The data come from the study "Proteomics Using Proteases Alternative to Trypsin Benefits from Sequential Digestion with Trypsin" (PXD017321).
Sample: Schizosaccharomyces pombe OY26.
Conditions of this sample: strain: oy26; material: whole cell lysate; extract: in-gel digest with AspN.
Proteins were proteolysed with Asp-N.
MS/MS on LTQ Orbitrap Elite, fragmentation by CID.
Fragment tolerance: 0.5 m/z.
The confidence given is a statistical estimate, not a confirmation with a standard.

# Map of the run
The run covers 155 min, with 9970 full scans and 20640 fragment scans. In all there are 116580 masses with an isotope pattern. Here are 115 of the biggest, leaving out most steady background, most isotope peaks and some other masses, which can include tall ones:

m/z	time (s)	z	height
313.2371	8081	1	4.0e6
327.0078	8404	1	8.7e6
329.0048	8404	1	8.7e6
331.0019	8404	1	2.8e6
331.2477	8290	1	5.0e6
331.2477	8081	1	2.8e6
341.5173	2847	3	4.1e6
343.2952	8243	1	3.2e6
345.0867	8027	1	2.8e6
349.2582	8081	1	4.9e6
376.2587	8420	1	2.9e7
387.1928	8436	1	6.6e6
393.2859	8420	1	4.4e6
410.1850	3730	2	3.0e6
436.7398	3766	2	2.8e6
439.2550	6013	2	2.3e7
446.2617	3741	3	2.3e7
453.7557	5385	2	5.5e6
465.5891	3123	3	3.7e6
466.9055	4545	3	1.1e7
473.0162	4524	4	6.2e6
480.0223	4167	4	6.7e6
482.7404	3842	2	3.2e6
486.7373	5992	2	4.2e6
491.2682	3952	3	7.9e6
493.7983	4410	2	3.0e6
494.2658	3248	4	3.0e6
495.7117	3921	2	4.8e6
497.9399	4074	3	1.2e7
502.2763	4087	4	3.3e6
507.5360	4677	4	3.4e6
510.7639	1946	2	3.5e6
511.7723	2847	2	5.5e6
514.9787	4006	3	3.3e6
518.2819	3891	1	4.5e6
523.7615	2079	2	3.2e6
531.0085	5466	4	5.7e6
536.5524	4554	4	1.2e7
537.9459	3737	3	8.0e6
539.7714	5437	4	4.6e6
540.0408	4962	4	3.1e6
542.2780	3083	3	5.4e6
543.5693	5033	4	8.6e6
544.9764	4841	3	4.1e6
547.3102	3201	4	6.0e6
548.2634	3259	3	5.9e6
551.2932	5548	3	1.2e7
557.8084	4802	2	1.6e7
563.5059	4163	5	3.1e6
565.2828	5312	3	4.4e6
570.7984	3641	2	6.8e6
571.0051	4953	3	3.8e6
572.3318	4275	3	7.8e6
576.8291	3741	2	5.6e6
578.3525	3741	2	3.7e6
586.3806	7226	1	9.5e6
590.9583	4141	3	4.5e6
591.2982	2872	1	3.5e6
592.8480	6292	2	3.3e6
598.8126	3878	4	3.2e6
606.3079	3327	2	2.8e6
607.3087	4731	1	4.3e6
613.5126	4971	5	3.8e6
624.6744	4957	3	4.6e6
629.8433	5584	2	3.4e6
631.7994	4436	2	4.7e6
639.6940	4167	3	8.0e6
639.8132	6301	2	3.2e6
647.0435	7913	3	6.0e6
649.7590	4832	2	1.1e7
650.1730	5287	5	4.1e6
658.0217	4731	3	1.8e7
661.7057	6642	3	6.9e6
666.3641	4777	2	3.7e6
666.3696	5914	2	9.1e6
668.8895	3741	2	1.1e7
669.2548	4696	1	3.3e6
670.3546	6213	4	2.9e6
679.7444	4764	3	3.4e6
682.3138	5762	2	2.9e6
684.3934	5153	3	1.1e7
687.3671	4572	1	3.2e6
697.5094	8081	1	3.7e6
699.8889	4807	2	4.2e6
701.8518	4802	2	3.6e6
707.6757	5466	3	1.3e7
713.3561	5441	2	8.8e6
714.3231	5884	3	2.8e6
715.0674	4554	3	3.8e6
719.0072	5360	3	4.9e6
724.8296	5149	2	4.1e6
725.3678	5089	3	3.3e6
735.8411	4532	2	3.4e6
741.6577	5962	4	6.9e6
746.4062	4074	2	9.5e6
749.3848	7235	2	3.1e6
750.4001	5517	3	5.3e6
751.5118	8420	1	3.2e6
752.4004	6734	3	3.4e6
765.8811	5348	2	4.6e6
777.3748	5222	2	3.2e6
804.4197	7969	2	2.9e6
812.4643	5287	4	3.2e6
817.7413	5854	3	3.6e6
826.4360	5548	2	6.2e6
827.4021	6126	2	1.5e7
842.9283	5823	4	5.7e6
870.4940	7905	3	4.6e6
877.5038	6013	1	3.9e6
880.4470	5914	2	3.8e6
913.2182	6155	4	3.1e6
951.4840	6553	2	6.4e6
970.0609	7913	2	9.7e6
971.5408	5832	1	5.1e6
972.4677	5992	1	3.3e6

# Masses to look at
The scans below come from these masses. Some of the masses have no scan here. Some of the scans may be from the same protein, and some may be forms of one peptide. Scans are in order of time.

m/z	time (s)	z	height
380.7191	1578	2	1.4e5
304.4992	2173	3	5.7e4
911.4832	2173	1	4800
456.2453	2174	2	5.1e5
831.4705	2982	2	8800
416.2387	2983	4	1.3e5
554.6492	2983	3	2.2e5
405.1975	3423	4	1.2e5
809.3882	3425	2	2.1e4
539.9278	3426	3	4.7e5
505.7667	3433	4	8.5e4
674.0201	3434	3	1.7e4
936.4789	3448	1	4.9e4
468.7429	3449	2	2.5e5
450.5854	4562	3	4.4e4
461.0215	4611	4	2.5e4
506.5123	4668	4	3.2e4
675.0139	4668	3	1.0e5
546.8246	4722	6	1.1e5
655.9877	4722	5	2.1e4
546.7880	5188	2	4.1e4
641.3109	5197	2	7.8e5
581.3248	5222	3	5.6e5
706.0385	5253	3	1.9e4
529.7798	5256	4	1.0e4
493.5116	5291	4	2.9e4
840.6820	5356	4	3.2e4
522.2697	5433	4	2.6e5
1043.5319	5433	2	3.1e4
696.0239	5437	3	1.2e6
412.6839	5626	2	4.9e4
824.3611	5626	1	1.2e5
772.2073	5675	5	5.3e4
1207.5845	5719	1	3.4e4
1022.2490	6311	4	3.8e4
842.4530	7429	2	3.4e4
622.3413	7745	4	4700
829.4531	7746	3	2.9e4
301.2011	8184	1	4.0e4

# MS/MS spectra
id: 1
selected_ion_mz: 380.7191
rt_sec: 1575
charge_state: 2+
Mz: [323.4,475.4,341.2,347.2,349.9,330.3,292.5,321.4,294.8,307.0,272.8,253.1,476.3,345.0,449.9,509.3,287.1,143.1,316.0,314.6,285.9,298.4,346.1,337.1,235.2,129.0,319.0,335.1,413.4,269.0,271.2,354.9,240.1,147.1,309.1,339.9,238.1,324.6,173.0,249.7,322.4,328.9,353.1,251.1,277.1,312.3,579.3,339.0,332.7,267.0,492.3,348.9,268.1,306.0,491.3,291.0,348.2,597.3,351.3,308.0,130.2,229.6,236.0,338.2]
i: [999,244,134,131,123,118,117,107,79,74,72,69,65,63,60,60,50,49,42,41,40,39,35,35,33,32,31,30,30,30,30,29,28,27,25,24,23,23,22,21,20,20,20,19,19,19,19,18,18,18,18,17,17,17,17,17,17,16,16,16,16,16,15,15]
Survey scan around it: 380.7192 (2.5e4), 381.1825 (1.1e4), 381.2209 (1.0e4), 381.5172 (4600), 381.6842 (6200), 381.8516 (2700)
Peak assignments:
347.2 → y3
475.4 → y4
323.4 → y6^2
173.0 → b2
330.3 → y3-17
476.3 → y4 13C
Best match: DGLKTAR [50%] or DGIKRAT [30%]

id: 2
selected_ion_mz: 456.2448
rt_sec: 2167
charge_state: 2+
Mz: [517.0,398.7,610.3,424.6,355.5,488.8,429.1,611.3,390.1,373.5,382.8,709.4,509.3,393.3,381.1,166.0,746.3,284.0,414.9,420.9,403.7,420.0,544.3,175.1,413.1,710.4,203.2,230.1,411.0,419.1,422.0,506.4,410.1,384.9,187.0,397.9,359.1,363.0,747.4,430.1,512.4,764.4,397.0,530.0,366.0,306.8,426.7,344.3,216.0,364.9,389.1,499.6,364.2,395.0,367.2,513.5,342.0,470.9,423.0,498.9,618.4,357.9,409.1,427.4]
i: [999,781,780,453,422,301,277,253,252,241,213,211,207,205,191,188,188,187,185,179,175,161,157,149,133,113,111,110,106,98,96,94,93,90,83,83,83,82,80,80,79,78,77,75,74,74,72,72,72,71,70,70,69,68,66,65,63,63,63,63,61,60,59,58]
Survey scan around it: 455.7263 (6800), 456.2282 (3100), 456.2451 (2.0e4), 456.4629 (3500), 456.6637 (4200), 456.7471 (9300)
Peak assignments:
166.0 → y1
381.1 → y3
509.3 → y4
610.3 → y5
709.4 → y6
355.5 → y6^2
398.7 → y7^2
203.2 → b2
618.4 → b6
746.3 → b7
284.0 → b3-18
175.1 → a2
611.3 → y5 13C
710.4 → y6 13C
747.4 → b7 13C
Best match: DSVTKSKF [99%]
From: Adenosylhomocysteinase (pi047, O13639)

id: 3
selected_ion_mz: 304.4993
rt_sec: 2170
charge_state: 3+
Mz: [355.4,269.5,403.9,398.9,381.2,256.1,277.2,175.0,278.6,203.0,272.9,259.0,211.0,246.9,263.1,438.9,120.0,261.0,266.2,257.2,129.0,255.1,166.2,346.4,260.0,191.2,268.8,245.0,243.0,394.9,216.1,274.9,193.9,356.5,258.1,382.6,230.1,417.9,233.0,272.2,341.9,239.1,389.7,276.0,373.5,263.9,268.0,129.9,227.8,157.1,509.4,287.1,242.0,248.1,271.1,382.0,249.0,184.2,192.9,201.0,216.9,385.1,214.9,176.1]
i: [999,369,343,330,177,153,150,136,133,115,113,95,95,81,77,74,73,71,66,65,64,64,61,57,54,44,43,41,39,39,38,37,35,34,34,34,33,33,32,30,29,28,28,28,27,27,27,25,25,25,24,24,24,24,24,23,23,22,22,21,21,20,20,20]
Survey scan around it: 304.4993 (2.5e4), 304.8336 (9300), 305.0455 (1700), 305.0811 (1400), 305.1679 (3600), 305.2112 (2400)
Same neutral mass as scan 2, at another charge and at about the same time. Shared peaks include scan 2's b2, y3, y4, y6^2 and y7^2.
Peak assignments:
381.2 → y3
509.4 → y4
355.4 → y6^2
398.9 → y7^2
203.0 → b2
277.2 → y2-17
175.0 → a2
120.0 → imm F
382.0 → y3 13C
Best match: DSVTKSKF [95%]
From: Adenosylhomocysteinase (pi047, O13639)

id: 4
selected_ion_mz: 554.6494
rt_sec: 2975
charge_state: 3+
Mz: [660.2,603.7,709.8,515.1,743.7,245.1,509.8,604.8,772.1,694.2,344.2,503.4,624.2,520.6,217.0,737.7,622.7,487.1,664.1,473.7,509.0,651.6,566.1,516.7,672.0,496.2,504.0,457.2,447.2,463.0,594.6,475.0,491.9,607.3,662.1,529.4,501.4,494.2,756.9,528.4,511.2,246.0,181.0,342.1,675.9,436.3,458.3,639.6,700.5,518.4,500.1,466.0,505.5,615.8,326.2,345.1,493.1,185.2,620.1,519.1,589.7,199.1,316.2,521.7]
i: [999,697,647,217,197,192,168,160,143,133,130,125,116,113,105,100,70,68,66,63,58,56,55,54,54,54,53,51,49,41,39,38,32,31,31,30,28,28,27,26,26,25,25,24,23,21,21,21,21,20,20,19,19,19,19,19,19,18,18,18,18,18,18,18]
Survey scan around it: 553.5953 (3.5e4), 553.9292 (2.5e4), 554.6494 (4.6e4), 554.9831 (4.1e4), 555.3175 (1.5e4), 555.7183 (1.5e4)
Peak assignments:
475.0 → y9^2
503.4 → y10^2
603.7 → y12^2
660.2 → y13^2
709.8 → y14^2
245.1 → b2
344.2 → b3
457.2 → b4
694.2 → b13^2
217.0 → a2
458.3 → b4 13C
Best match: DEVLLSGFGRKGKAKG [90%]
From: Small ribosomal subunit protein uS12A (rps23, P0CT75)

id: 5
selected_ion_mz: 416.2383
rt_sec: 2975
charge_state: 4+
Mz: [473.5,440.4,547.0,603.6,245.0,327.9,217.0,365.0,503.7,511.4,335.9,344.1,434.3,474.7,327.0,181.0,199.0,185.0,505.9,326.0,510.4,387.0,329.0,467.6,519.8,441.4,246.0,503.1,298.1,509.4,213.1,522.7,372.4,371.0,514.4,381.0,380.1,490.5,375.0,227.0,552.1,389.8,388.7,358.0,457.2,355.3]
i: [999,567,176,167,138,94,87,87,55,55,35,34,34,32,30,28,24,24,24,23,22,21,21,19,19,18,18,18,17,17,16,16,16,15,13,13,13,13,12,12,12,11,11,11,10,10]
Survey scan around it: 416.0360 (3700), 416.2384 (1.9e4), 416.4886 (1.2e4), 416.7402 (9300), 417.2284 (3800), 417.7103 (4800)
The same neutral mass as scan 4, in a different charge state and at about the same time. The peaks in common include scan 4's b2, b3, y9^2 and y12^2.
Peak assignments:
474.7 → y9^2
547.0 → y11^2
365.0 → y11^3
603.6 → y12^2
440.4 → y13^3
473.5 → y14^3
245.0 → b2
344.1 → b3
217.0 → a2
Best match: DEVLLSGFGRKGKAKG [90%]
From: Small ribosomal subunit protein uS12A (rps23, P0CT75)

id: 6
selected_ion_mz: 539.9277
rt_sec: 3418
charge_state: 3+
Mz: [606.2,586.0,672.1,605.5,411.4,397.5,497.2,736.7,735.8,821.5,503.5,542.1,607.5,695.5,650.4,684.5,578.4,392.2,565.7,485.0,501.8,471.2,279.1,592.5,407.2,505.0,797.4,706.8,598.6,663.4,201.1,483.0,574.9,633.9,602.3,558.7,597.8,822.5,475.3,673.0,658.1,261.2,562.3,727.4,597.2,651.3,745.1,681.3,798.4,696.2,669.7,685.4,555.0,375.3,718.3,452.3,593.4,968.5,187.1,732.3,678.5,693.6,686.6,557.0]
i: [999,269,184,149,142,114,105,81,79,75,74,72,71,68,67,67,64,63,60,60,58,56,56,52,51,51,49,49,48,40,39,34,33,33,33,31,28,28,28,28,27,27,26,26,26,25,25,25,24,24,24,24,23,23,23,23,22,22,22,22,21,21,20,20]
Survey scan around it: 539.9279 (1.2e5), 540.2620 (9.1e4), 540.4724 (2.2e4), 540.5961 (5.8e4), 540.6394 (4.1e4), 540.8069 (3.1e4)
Peak assignments:
407.2 → y3
650.4 → y5
797.4 → y6
695.5 → y11^2
684.5 → b6
821.5 → b7
411.4 → b7^2
968.5 → b8
606.2 → b10^2
672.1 → b11^2
651.3 → y5 13C
685.4 → b6 13C
798.4 → y6 13C
822.5 → b7 13C
Best match: DIIRGEHFNEMKE [99%]
From: Adenosylhomocysteinase (pi047, O13639)

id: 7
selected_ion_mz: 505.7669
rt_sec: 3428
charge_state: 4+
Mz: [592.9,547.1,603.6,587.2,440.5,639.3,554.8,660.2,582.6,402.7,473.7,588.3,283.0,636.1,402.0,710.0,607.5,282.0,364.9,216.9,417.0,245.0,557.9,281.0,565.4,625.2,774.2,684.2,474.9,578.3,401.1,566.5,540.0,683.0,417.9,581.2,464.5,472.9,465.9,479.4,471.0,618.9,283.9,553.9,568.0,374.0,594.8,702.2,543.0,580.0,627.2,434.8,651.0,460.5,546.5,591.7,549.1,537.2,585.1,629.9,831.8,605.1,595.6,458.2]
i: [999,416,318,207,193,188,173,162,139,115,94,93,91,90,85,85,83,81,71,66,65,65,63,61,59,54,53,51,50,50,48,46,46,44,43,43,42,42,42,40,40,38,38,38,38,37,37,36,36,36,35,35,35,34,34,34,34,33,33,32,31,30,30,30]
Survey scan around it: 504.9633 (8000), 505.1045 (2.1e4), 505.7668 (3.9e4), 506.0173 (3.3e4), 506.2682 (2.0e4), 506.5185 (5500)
Compared with scan 4, this peptide measures about 358.11 Da heavier. The peaks in common include that scan's b2, y12^2 and y13^2. Shifted by that mass: that scan's b3 to 702.2 (b6 here).
Peak assignments:
547.1 → y11^2
603.6 → y12^2
402.7 → y12^3
660.2 → y13^2
440.5 → y13^3
554.8 → y16^3
592.9 → y17^3
245.0 → b2
702.2 → b6
639.3 → b12^2
582.6 → b16^3
Best match: DENDEVLLSGFGRKGKAKG [99%]
From: Small ribosomal subunit protein uS12A (rps23, P0CT75)

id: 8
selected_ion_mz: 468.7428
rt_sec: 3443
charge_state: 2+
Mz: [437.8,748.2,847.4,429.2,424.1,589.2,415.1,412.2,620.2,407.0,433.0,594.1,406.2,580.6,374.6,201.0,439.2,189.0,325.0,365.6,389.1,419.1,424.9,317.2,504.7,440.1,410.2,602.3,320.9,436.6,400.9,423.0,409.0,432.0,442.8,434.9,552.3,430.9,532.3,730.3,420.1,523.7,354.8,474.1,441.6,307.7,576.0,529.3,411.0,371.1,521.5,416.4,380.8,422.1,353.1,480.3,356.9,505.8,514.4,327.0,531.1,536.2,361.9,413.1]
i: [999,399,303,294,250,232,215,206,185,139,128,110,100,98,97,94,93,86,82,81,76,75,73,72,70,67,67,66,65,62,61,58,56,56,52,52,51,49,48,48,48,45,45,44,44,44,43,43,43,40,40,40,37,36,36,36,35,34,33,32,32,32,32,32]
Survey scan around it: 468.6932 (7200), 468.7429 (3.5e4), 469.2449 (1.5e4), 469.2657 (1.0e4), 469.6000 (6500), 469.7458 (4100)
Peak assignments:
189.0 → y2
317.2 → y3
594.1 → y5
412.2 → y7^2
620.2 → b5
748.2 → b6
374.6 → b6^2
847.4 → b7
424.1 → b7^2
325.0 → b3-18
439.2 → b4-18
602.3 → b5-18
730.3 → b6-18
Best match: [Acetyl]-ATQNYKVA [99%]
From: Adenosylhomocysteinase (pi047, O13639)

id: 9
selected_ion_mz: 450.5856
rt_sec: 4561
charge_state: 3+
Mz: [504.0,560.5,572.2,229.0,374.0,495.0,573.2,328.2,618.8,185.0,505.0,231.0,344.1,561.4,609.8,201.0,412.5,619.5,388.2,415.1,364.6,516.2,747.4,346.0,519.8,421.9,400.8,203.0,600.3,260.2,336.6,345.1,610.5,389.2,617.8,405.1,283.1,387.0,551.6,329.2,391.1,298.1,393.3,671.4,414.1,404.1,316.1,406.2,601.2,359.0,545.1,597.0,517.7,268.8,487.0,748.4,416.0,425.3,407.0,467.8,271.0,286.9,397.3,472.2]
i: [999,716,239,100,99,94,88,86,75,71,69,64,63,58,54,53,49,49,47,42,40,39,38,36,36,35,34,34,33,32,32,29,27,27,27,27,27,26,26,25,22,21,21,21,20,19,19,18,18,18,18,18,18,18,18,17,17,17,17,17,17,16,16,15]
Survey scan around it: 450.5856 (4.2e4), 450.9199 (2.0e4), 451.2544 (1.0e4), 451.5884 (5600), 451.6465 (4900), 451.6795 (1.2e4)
Peak assignments:
260.2 → y2
388.2 → y3
504.0 → y8^2
560.5 → y9^2
374.0 → y9^3
617.8 → y10^2
231.0 → b2
344.1 → b3
495.0 → y8-18^2
203.0 → a2
Best match: DDIFSRVEKKL [98%]
From: V-type proton ATPase subunit E (vma4, O13687)

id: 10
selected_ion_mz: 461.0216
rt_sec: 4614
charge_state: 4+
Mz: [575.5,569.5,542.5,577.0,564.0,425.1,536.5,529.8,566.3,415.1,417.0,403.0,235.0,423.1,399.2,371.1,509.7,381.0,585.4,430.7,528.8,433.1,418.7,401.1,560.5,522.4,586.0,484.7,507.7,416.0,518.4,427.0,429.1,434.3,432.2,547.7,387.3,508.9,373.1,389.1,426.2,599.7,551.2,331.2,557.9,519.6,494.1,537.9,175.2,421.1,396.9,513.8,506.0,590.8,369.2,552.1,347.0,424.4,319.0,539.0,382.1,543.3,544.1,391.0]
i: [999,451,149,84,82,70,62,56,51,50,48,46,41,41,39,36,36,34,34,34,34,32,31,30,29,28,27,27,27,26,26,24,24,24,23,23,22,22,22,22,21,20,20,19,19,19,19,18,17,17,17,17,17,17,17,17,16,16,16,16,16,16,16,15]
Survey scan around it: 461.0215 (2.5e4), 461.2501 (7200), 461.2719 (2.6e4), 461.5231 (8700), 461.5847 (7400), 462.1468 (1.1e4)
Peak assignments: no ion series assigned
Best match: not identified

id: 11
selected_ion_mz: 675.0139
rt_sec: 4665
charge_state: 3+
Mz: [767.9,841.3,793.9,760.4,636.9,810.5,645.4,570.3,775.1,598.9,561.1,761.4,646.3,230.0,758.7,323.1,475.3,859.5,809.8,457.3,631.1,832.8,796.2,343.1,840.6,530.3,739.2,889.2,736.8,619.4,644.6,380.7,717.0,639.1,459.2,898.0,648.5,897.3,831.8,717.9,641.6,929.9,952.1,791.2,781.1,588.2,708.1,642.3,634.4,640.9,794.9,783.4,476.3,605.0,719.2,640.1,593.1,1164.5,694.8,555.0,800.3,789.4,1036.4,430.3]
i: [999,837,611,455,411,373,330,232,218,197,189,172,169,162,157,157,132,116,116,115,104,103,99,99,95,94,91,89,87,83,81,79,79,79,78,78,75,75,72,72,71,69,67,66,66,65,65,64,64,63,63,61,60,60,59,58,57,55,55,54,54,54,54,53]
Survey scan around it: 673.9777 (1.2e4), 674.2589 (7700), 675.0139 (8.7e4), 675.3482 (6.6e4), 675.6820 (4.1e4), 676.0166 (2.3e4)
Peak assignments:
475.3 → y4
588.2 → y5
645.4 → y6
323.1 → y6^2
760.4 → y7
380.7 → y7^2
859.5 → y8
430.3 → y8^2
530.3 → y10^2
739.2 → y13^2
841.3 → y15^2
561.1 → y15^3
598.9 → y16^3
636.9 → y17^3
230.0 → b2
343.1 → b3
1164.5 → b10
775.1 → b14^2
457.3 → y4-18
570.3 → y5-18
646.3 → y6 13C
761.4 → y7 13C
Best match: DNLFGC[Carbamidomethyl]KESLVDGIKRAT [99%]
From: Adenosylhomocysteinase (pi047, O13639)

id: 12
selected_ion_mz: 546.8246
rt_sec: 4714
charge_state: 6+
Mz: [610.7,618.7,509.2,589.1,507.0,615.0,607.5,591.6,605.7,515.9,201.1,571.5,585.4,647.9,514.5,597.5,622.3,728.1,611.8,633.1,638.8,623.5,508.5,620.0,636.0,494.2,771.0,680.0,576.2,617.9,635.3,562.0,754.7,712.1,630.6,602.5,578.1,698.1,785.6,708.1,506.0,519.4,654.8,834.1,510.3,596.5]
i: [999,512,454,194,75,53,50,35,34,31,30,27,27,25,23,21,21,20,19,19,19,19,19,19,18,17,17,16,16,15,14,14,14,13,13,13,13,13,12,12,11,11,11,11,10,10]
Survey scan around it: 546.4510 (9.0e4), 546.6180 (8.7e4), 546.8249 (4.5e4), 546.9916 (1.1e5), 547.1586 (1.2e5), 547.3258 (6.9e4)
Peak assignments:
507.0 → b9^2
201.1 → a2
Best match: DIPGVRFKVVKVAGVGLSALFHEKKEKPRA [90%]
From: Small ribosomal subunit protein uS12A (rps23, P0CT75)

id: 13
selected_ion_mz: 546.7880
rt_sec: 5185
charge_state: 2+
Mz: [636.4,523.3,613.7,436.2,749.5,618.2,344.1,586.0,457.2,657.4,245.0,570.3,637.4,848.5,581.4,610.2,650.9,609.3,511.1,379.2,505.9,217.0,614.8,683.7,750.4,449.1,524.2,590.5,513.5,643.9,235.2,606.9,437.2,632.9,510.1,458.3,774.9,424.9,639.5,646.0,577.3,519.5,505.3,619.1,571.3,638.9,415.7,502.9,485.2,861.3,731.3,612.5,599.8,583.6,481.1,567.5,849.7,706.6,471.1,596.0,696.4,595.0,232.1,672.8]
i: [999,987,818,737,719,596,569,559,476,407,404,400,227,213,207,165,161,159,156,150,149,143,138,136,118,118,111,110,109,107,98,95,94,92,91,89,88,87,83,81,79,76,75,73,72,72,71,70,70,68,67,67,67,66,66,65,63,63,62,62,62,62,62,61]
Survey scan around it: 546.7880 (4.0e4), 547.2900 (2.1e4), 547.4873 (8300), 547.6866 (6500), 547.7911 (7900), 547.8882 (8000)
Against scan 4, the neutral mass is about 569.36 Da lighter. Recurring here: that scan's b2, b3 and b4. Shifted by that mass, divided by the ion's charge: scan 4's y14^2 to 424.9 (y8^2 here).
Peak assignments:
232.1 → y2
379.2 → y3
436.2 → y4
523.3 → y5
636.4 → y6
749.5 → y7
848.5 → y8
424.9 → y8^2
245.0 → b2
344.1 → b3
457.2 → b4
570.3 → b5
657.4 → b6
861.3 → b8
505.3 → y5-18
696.4 → b7-18
217.0 → a2
437.2 → y4 13C
458.3 → b4 13C
524.2 → y5 13C
571.3 → b5 13C
637.4 → y6 13C
750.4 → y7 13C
849.7 → y8 13C
Best match: DEVLLSGFGR [99%]
From: Small ribosomal subunit protein uS12A (rps23, P0CT75)

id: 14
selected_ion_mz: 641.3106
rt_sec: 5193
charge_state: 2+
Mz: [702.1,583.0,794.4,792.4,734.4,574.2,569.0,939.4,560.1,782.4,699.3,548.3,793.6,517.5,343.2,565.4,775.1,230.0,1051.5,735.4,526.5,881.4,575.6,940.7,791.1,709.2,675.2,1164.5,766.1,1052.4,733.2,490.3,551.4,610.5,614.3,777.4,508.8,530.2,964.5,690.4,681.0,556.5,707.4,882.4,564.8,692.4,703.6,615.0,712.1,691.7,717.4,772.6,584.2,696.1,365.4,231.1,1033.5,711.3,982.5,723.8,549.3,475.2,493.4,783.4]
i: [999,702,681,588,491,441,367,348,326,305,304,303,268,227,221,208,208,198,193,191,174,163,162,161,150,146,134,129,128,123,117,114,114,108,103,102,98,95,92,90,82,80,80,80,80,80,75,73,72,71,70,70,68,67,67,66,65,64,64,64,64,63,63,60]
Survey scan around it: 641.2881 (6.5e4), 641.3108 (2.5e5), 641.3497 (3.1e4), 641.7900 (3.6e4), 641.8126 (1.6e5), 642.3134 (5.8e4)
Compared with scan 11, this peptide measures about 741.41 Da lighter. Recurring here: that scan's b2, b3 and b10.
Peak assignments:
735.4 → y6
792.4 → y7
939.4 → y8
230.0 → b2
343.2 → b3
490.3 → b4
707.4 → b6
964.5 → b8
1051.5 → b9
1164.5 → b10
583.0 → b10^2
717.4 → y6-18
530.2 → b5-17
1033.5 → b9-18
793.6 → y7 13C
1052.4 → b9 13C
Best match: DNLFGC[Carbamidomethyl]KESLV [99%]
From: Adenosylhomocysteinase (pi047, O13639)

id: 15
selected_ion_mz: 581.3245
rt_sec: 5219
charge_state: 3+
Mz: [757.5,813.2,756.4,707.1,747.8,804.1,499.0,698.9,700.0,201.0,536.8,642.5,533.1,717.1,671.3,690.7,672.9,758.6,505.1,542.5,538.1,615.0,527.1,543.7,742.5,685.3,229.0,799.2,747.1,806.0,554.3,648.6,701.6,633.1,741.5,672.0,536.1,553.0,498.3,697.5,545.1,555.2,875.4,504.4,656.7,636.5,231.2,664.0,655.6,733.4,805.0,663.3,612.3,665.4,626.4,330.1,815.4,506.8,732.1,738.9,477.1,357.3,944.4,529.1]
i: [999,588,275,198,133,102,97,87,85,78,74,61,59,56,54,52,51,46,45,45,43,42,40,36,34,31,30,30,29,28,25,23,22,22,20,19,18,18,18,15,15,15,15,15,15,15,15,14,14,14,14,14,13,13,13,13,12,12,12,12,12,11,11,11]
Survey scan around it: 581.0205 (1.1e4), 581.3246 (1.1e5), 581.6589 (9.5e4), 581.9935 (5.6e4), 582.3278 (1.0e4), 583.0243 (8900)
Peak assignments:
615.0 → y10^2
671.3 → y11^2
707.1 → y12^2
757.5 → y13^2
229.0 → b2
756.4 → b13^2
813.2 → b14^2
804.1 → b14-18^2
499.0 → b13-18^3 or b13-17^3
747.8 → b13-18^2 or b13-17^2
Best match: DLTALVHERHPELLV [99%]
From: Adenosylhomocysteinase (pi047, O13639)

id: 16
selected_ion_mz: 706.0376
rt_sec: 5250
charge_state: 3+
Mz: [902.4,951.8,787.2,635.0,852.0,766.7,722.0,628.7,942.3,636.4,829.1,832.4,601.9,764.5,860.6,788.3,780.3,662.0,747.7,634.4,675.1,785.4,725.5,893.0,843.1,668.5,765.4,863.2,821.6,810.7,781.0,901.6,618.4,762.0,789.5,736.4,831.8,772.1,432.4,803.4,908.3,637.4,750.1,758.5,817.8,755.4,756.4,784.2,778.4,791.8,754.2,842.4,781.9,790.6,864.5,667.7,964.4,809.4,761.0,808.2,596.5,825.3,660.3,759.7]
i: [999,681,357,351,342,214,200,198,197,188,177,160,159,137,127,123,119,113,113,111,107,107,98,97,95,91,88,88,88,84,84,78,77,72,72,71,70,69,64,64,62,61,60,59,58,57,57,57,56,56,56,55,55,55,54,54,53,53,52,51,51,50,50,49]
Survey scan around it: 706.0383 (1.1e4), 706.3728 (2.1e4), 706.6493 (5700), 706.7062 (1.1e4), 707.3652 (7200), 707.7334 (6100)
Peak assignments:
636.4 → y6
764.5 → y7
787.2 → y14^2
902.4 → y16^2
601.9 → y16^3
951.8 → y17^2
635.0 → y17^3
860.6 → b8
832.4 → a8
637.4 → y6 13C
765.4 → y7 13C
Best match: DVVTEMGKYTEVKTAFGIK [99%]
From: ATP-dependent RNA helicase dbp5 (dbp5, Q09747)

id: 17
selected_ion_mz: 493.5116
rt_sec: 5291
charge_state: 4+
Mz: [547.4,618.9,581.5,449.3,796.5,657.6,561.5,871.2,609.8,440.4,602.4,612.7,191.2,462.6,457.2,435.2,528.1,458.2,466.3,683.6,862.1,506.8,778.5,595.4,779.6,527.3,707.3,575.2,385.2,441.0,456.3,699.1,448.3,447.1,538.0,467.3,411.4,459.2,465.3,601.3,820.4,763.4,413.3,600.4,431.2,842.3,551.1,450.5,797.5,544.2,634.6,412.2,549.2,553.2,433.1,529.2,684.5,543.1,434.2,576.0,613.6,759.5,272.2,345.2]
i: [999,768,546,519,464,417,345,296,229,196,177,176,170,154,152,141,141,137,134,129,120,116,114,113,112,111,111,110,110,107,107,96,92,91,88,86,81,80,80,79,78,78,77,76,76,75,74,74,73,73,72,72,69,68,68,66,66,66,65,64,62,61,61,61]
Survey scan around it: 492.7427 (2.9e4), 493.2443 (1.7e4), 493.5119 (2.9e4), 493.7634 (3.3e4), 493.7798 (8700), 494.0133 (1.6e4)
Peak assignments:
581.5 → y15^3
345.2 → b4
842.3 → b9
871.2 → b16^2
618.9 → b17^3
862.1 → b16-18^2
707.3 → y6 or y12^2
Best match: DGGDLTALVHERHPELLV [80%]
From: Adenosylhomocysteinase (pi047, O13639), if the peptide is right

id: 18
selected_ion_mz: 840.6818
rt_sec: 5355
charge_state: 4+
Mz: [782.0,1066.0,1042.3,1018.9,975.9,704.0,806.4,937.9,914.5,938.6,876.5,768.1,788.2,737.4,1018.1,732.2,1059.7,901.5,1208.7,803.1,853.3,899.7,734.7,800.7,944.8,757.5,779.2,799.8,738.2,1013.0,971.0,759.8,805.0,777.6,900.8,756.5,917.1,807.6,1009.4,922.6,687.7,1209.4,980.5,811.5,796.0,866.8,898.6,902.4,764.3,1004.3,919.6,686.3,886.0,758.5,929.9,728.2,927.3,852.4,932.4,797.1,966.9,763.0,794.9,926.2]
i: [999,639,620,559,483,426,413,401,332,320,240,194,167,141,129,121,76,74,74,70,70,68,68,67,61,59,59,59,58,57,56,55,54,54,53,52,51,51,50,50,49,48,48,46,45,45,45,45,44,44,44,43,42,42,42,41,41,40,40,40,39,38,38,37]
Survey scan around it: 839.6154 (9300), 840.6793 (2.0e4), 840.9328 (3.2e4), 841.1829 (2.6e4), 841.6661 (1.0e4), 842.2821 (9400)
Peak assignments:
734.7 → y7
944.8 → y9
1059.7 → y10
768.1 → b22^3
806.4 → b23^3
876.5 → b25^3
914.5 → b26^3
975.9 → b28^3
1042.3 → b30^3
1066.0 → b31^3
Best match: DVGKGC[Carbamidomethyl]STSLRSQGARVIVTEVDPINALQAAM[Oxidation] [70%]
From: Adenosylhomocysteinase (pi047, O13639), if the peptide is right

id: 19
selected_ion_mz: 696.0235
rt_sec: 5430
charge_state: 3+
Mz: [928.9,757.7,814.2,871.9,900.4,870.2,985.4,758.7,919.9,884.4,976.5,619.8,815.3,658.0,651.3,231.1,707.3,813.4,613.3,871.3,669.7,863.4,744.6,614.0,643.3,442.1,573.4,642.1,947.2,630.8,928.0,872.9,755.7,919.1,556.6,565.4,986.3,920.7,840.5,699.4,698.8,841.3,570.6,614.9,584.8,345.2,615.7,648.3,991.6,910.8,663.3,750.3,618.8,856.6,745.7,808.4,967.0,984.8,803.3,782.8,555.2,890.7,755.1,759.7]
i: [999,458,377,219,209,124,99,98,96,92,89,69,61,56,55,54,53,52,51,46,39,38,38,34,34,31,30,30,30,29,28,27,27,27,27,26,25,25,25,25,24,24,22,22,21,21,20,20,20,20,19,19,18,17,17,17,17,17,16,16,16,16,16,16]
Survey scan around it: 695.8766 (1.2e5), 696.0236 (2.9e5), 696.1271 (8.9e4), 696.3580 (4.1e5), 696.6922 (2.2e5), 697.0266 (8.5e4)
Peak assignments:
707.3 → y6
863.4 → y7
565.4 → y9^2
757.7 → y13^2
814.2 → y14^2
900.4 → y16^2
985.4 → b18^2
871.9 → b16^2 or y15^2
928.9 → y17^2 or b17^2
Best match: DDGGDLTALVHERHPELLV [99%]
From: Adenosylhomocysteinase (pi047, O13639)

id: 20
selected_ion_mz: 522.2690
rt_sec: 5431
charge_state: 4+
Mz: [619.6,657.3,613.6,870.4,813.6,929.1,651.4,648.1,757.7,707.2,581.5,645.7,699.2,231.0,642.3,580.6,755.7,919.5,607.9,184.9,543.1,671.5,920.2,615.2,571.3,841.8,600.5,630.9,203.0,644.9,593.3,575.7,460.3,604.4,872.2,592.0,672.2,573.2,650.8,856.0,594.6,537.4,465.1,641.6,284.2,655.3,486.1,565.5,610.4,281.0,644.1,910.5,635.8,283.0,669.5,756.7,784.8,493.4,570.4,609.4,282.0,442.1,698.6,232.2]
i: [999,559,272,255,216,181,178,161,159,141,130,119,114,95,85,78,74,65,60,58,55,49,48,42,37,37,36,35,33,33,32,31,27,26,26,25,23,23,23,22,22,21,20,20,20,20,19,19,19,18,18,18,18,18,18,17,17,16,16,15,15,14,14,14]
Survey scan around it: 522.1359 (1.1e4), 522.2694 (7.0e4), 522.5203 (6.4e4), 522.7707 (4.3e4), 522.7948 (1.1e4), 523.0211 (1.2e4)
Relative to scan 15, this peptide measures about 344.10 Da heavier. Recurring here: that scan's y11^2 and y13^2. Moved by the same mass: that scan's b2 to 573.2 (b6 here).
Peak assignments:
671.5 → y11^2
757.7 → y13^2
573.2 → b6
657.3 → b18^3
203.0 → a2
231.0 → y2 or b2
581.5 → y15^3 or b16^3
619.6 → y17^3 or b17^3
707.2 → y6 or y12^2
Best match: DDGGDLTALVHERHPELLV [99%]
From: Adenosylhomocysteinase (pi047, O13639)

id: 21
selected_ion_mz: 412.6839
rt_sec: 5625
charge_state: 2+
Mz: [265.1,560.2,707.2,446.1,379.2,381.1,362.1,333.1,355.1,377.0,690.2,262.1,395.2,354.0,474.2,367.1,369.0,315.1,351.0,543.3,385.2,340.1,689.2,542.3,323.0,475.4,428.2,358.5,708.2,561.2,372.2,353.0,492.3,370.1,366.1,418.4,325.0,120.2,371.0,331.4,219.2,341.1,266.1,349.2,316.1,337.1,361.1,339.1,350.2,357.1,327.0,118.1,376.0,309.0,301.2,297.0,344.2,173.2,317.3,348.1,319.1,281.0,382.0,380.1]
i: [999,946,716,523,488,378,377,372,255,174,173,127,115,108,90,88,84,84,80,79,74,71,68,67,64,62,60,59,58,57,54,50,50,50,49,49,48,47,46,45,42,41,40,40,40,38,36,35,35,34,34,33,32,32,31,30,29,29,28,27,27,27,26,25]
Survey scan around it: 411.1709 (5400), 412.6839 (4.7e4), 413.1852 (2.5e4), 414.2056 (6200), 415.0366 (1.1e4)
Peak assignments:
118.1 → y1
265.1 → y2
379.2 → y3
492.3 → y4
173.2 → b2
333.1 → b3
446.1 → b4
560.2 → b5
707.2 → b6
362.1 → y3-17
474.2 → y4-18
315.1 → b3-18
428.2 → b4-18
542.3 → b5-18
689.2 → b6-18
690.2 → b6-17
380.1 → y3 13C
561.2 → b5 13C
708.2 → b6 13C
Best match: DGC[Carbamidomethyl]LNFV [99%]
From: Small ribosomal subunit protein uS12A (rps23, P0CT75)

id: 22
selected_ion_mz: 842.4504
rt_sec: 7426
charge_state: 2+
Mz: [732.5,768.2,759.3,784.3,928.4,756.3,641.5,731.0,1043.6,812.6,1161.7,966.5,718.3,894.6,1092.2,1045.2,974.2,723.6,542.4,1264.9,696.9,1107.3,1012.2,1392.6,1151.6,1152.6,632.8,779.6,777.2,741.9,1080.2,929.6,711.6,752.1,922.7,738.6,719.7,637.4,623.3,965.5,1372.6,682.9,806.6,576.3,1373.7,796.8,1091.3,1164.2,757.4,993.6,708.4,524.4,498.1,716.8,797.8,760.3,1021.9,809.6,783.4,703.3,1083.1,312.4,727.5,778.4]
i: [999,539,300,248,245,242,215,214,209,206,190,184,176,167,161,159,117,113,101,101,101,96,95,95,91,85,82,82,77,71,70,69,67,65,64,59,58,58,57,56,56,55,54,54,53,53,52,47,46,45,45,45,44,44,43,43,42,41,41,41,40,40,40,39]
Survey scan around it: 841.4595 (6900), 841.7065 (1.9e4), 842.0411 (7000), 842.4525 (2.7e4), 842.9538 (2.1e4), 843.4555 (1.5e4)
Peak assignments:
718.3 → y7
928.4 → y9
1043.6 → y10
1372.6 → y13
312.4 → b3
542.4 → b5
641.5 → b6
756.3 → b7
966.5 → b9
1151.6 → b11
1264.9 → b12
1392.6 → b13
524.4 → b5-18
623.3 → b6-18
757.4 → b7 13C
929.6 → y9 13C
1373.7 → y13 13C
Best match: VIVTEVDPINALQAAM [99%]
From: Adenosylhomocysteinase (pi047, O13639)

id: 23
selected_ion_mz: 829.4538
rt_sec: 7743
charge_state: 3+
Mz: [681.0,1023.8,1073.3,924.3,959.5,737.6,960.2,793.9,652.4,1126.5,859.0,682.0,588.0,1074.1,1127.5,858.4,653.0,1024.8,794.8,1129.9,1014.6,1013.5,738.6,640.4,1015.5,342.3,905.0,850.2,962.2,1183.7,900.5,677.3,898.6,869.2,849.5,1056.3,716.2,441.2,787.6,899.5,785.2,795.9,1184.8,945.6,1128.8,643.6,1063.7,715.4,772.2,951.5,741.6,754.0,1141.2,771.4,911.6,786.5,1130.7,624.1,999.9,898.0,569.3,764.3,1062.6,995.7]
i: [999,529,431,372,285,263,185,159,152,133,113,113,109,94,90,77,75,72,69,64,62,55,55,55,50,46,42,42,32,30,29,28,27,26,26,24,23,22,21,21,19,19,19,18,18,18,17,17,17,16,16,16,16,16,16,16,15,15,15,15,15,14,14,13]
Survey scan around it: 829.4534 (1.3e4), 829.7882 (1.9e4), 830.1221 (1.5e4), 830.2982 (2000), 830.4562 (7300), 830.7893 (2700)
Peak assignments:
588.0 → y10^2
652.4 → y11^2
681.0 → y12^2
737.6 → y13^2
793.9 → y14^2
858.4 → y15^2
924.3 → y16^2
959.5 → y17^2
1023.8 → y18^2
1073.3 → y19^2
1129.9 → y20^2
342.3 → b3
640.4 → b6
900.5 → b8
1013.5 → b9
1126.5 → b10
1183.7 → b11
849.5 → y15-18^2
1127.5 → b10 13C
1184.8 → b11 13C
Best match: DLIVQAMELLGEPVGIVYSRQR [99%]
From: V-type proton ATPase subunit E (vma4, O13687)

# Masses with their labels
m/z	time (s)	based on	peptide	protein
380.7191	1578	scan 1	DGLKTAR (only a guess)	-
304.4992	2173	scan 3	DSVTKSKF	pi047
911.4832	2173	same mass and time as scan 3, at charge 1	DSVTKSKF	pi047
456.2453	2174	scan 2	DSVTKSKF	pi047
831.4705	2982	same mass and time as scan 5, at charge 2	DEVLLSGFGRKGKAKG	rps23
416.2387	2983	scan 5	DEVLLSGFGRKGKAKG	rps23
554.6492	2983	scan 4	DEVLLSGFGRKGKAKG	rps23
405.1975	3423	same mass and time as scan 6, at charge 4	DIIRGEHFNEMKE	pi047
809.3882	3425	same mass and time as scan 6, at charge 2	DIIRGEHFNEMKE	pi047
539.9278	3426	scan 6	DIIRGEHFNEMKE	pi047
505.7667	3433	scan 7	DENDEVLLSGFGRKGKAKG	rps23
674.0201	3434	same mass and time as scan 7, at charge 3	DENDEVLLSGFGRKGKAKG	rps23
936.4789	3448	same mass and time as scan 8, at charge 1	[Acetyl]-ATQNYKVA	pi047
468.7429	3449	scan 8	[Acetyl]-ATQNYKVA	pi047
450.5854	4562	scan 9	DDIFSRVEKKL	vma4
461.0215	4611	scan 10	not assigned	-
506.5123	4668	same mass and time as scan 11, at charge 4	DNLFGC[Carbamidomethyl]KESLVDGIKRAT	pi047
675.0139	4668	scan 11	DNLFGC[Carbamidomethyl]KESLVDGIKRAT	pi047
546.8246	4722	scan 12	DIPGVRFKVVKVAGVGLSALFHEKKEKPRA	rps23
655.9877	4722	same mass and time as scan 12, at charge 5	DIPGVRFKVVKVAGVGLSALFHEKKEKPRA	rps23
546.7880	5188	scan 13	DEVLLSGFGR	rps23
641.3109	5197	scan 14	DNLFGC[Carbamidomethyl]KESLV	pi047
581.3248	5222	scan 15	DLTALVHERHPELLV	pi047
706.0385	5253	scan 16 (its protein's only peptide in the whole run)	DVVTEMGKYTEVKTAFGIK	dbp5 (rests on one peptide)
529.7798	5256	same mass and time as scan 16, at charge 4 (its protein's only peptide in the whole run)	DVVTEMGKYTEVKTAFGIK	dbp5 (rests on one peptide)
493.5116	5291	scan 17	DGGDLTALVHERHPELLV (uncertain)	pi047, if the peptide is right
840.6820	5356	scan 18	DVGKGC[Carbamidomethyl]STSLRSQGARVIVTEVDPINALQAAM[Oxidation] (uncertain)	pi047, if the peptide is right
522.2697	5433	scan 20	DDGGDLTALVHERHPELLV	pi047
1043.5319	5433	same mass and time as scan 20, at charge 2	DDGGDLTALVHERHPELLV	pi047
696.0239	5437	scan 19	DDGGDLTALVHERHPELLV	pi047
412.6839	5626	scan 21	DGC[Carbamidomethyl]LNFV	rps23
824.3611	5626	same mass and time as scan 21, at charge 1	DGC[Carbamidomethyl]LNFV	rps23
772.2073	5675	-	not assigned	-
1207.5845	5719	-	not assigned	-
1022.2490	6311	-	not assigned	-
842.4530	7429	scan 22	VIVTEVDPINALQAAM	pi047
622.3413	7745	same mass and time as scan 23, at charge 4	DLIVQAMELLGEPVGIVYSRQR	vma4
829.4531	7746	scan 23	DLIVQAMELLGEPVGIVYSRQR	vma4
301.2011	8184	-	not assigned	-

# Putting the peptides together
- Scans 2, 3, 6, 8, 11, 14, 15, 19, 20 and 22: 8 peptides of Adenosylhomocysteinase (pi047, O13639). These scans cover residues 2-9, 131-149, 183-208, 240-255 and 281-293 of its 433 residues. Scans 17 and 18 may belong here too.
- Scans 4, 5, 7, 12, 13 and 21: 5 peptides of Small ribosomal subunit protein uS12A (rps23, P0CT75). These scans cover residues 88-143 of its 143 residues.
- Scans 9 and 23: 2 peptides of V-type proton ATPase subunit E (vma4, O13687). These scans cover residues 92-102 and 118-139 of its 227 residues.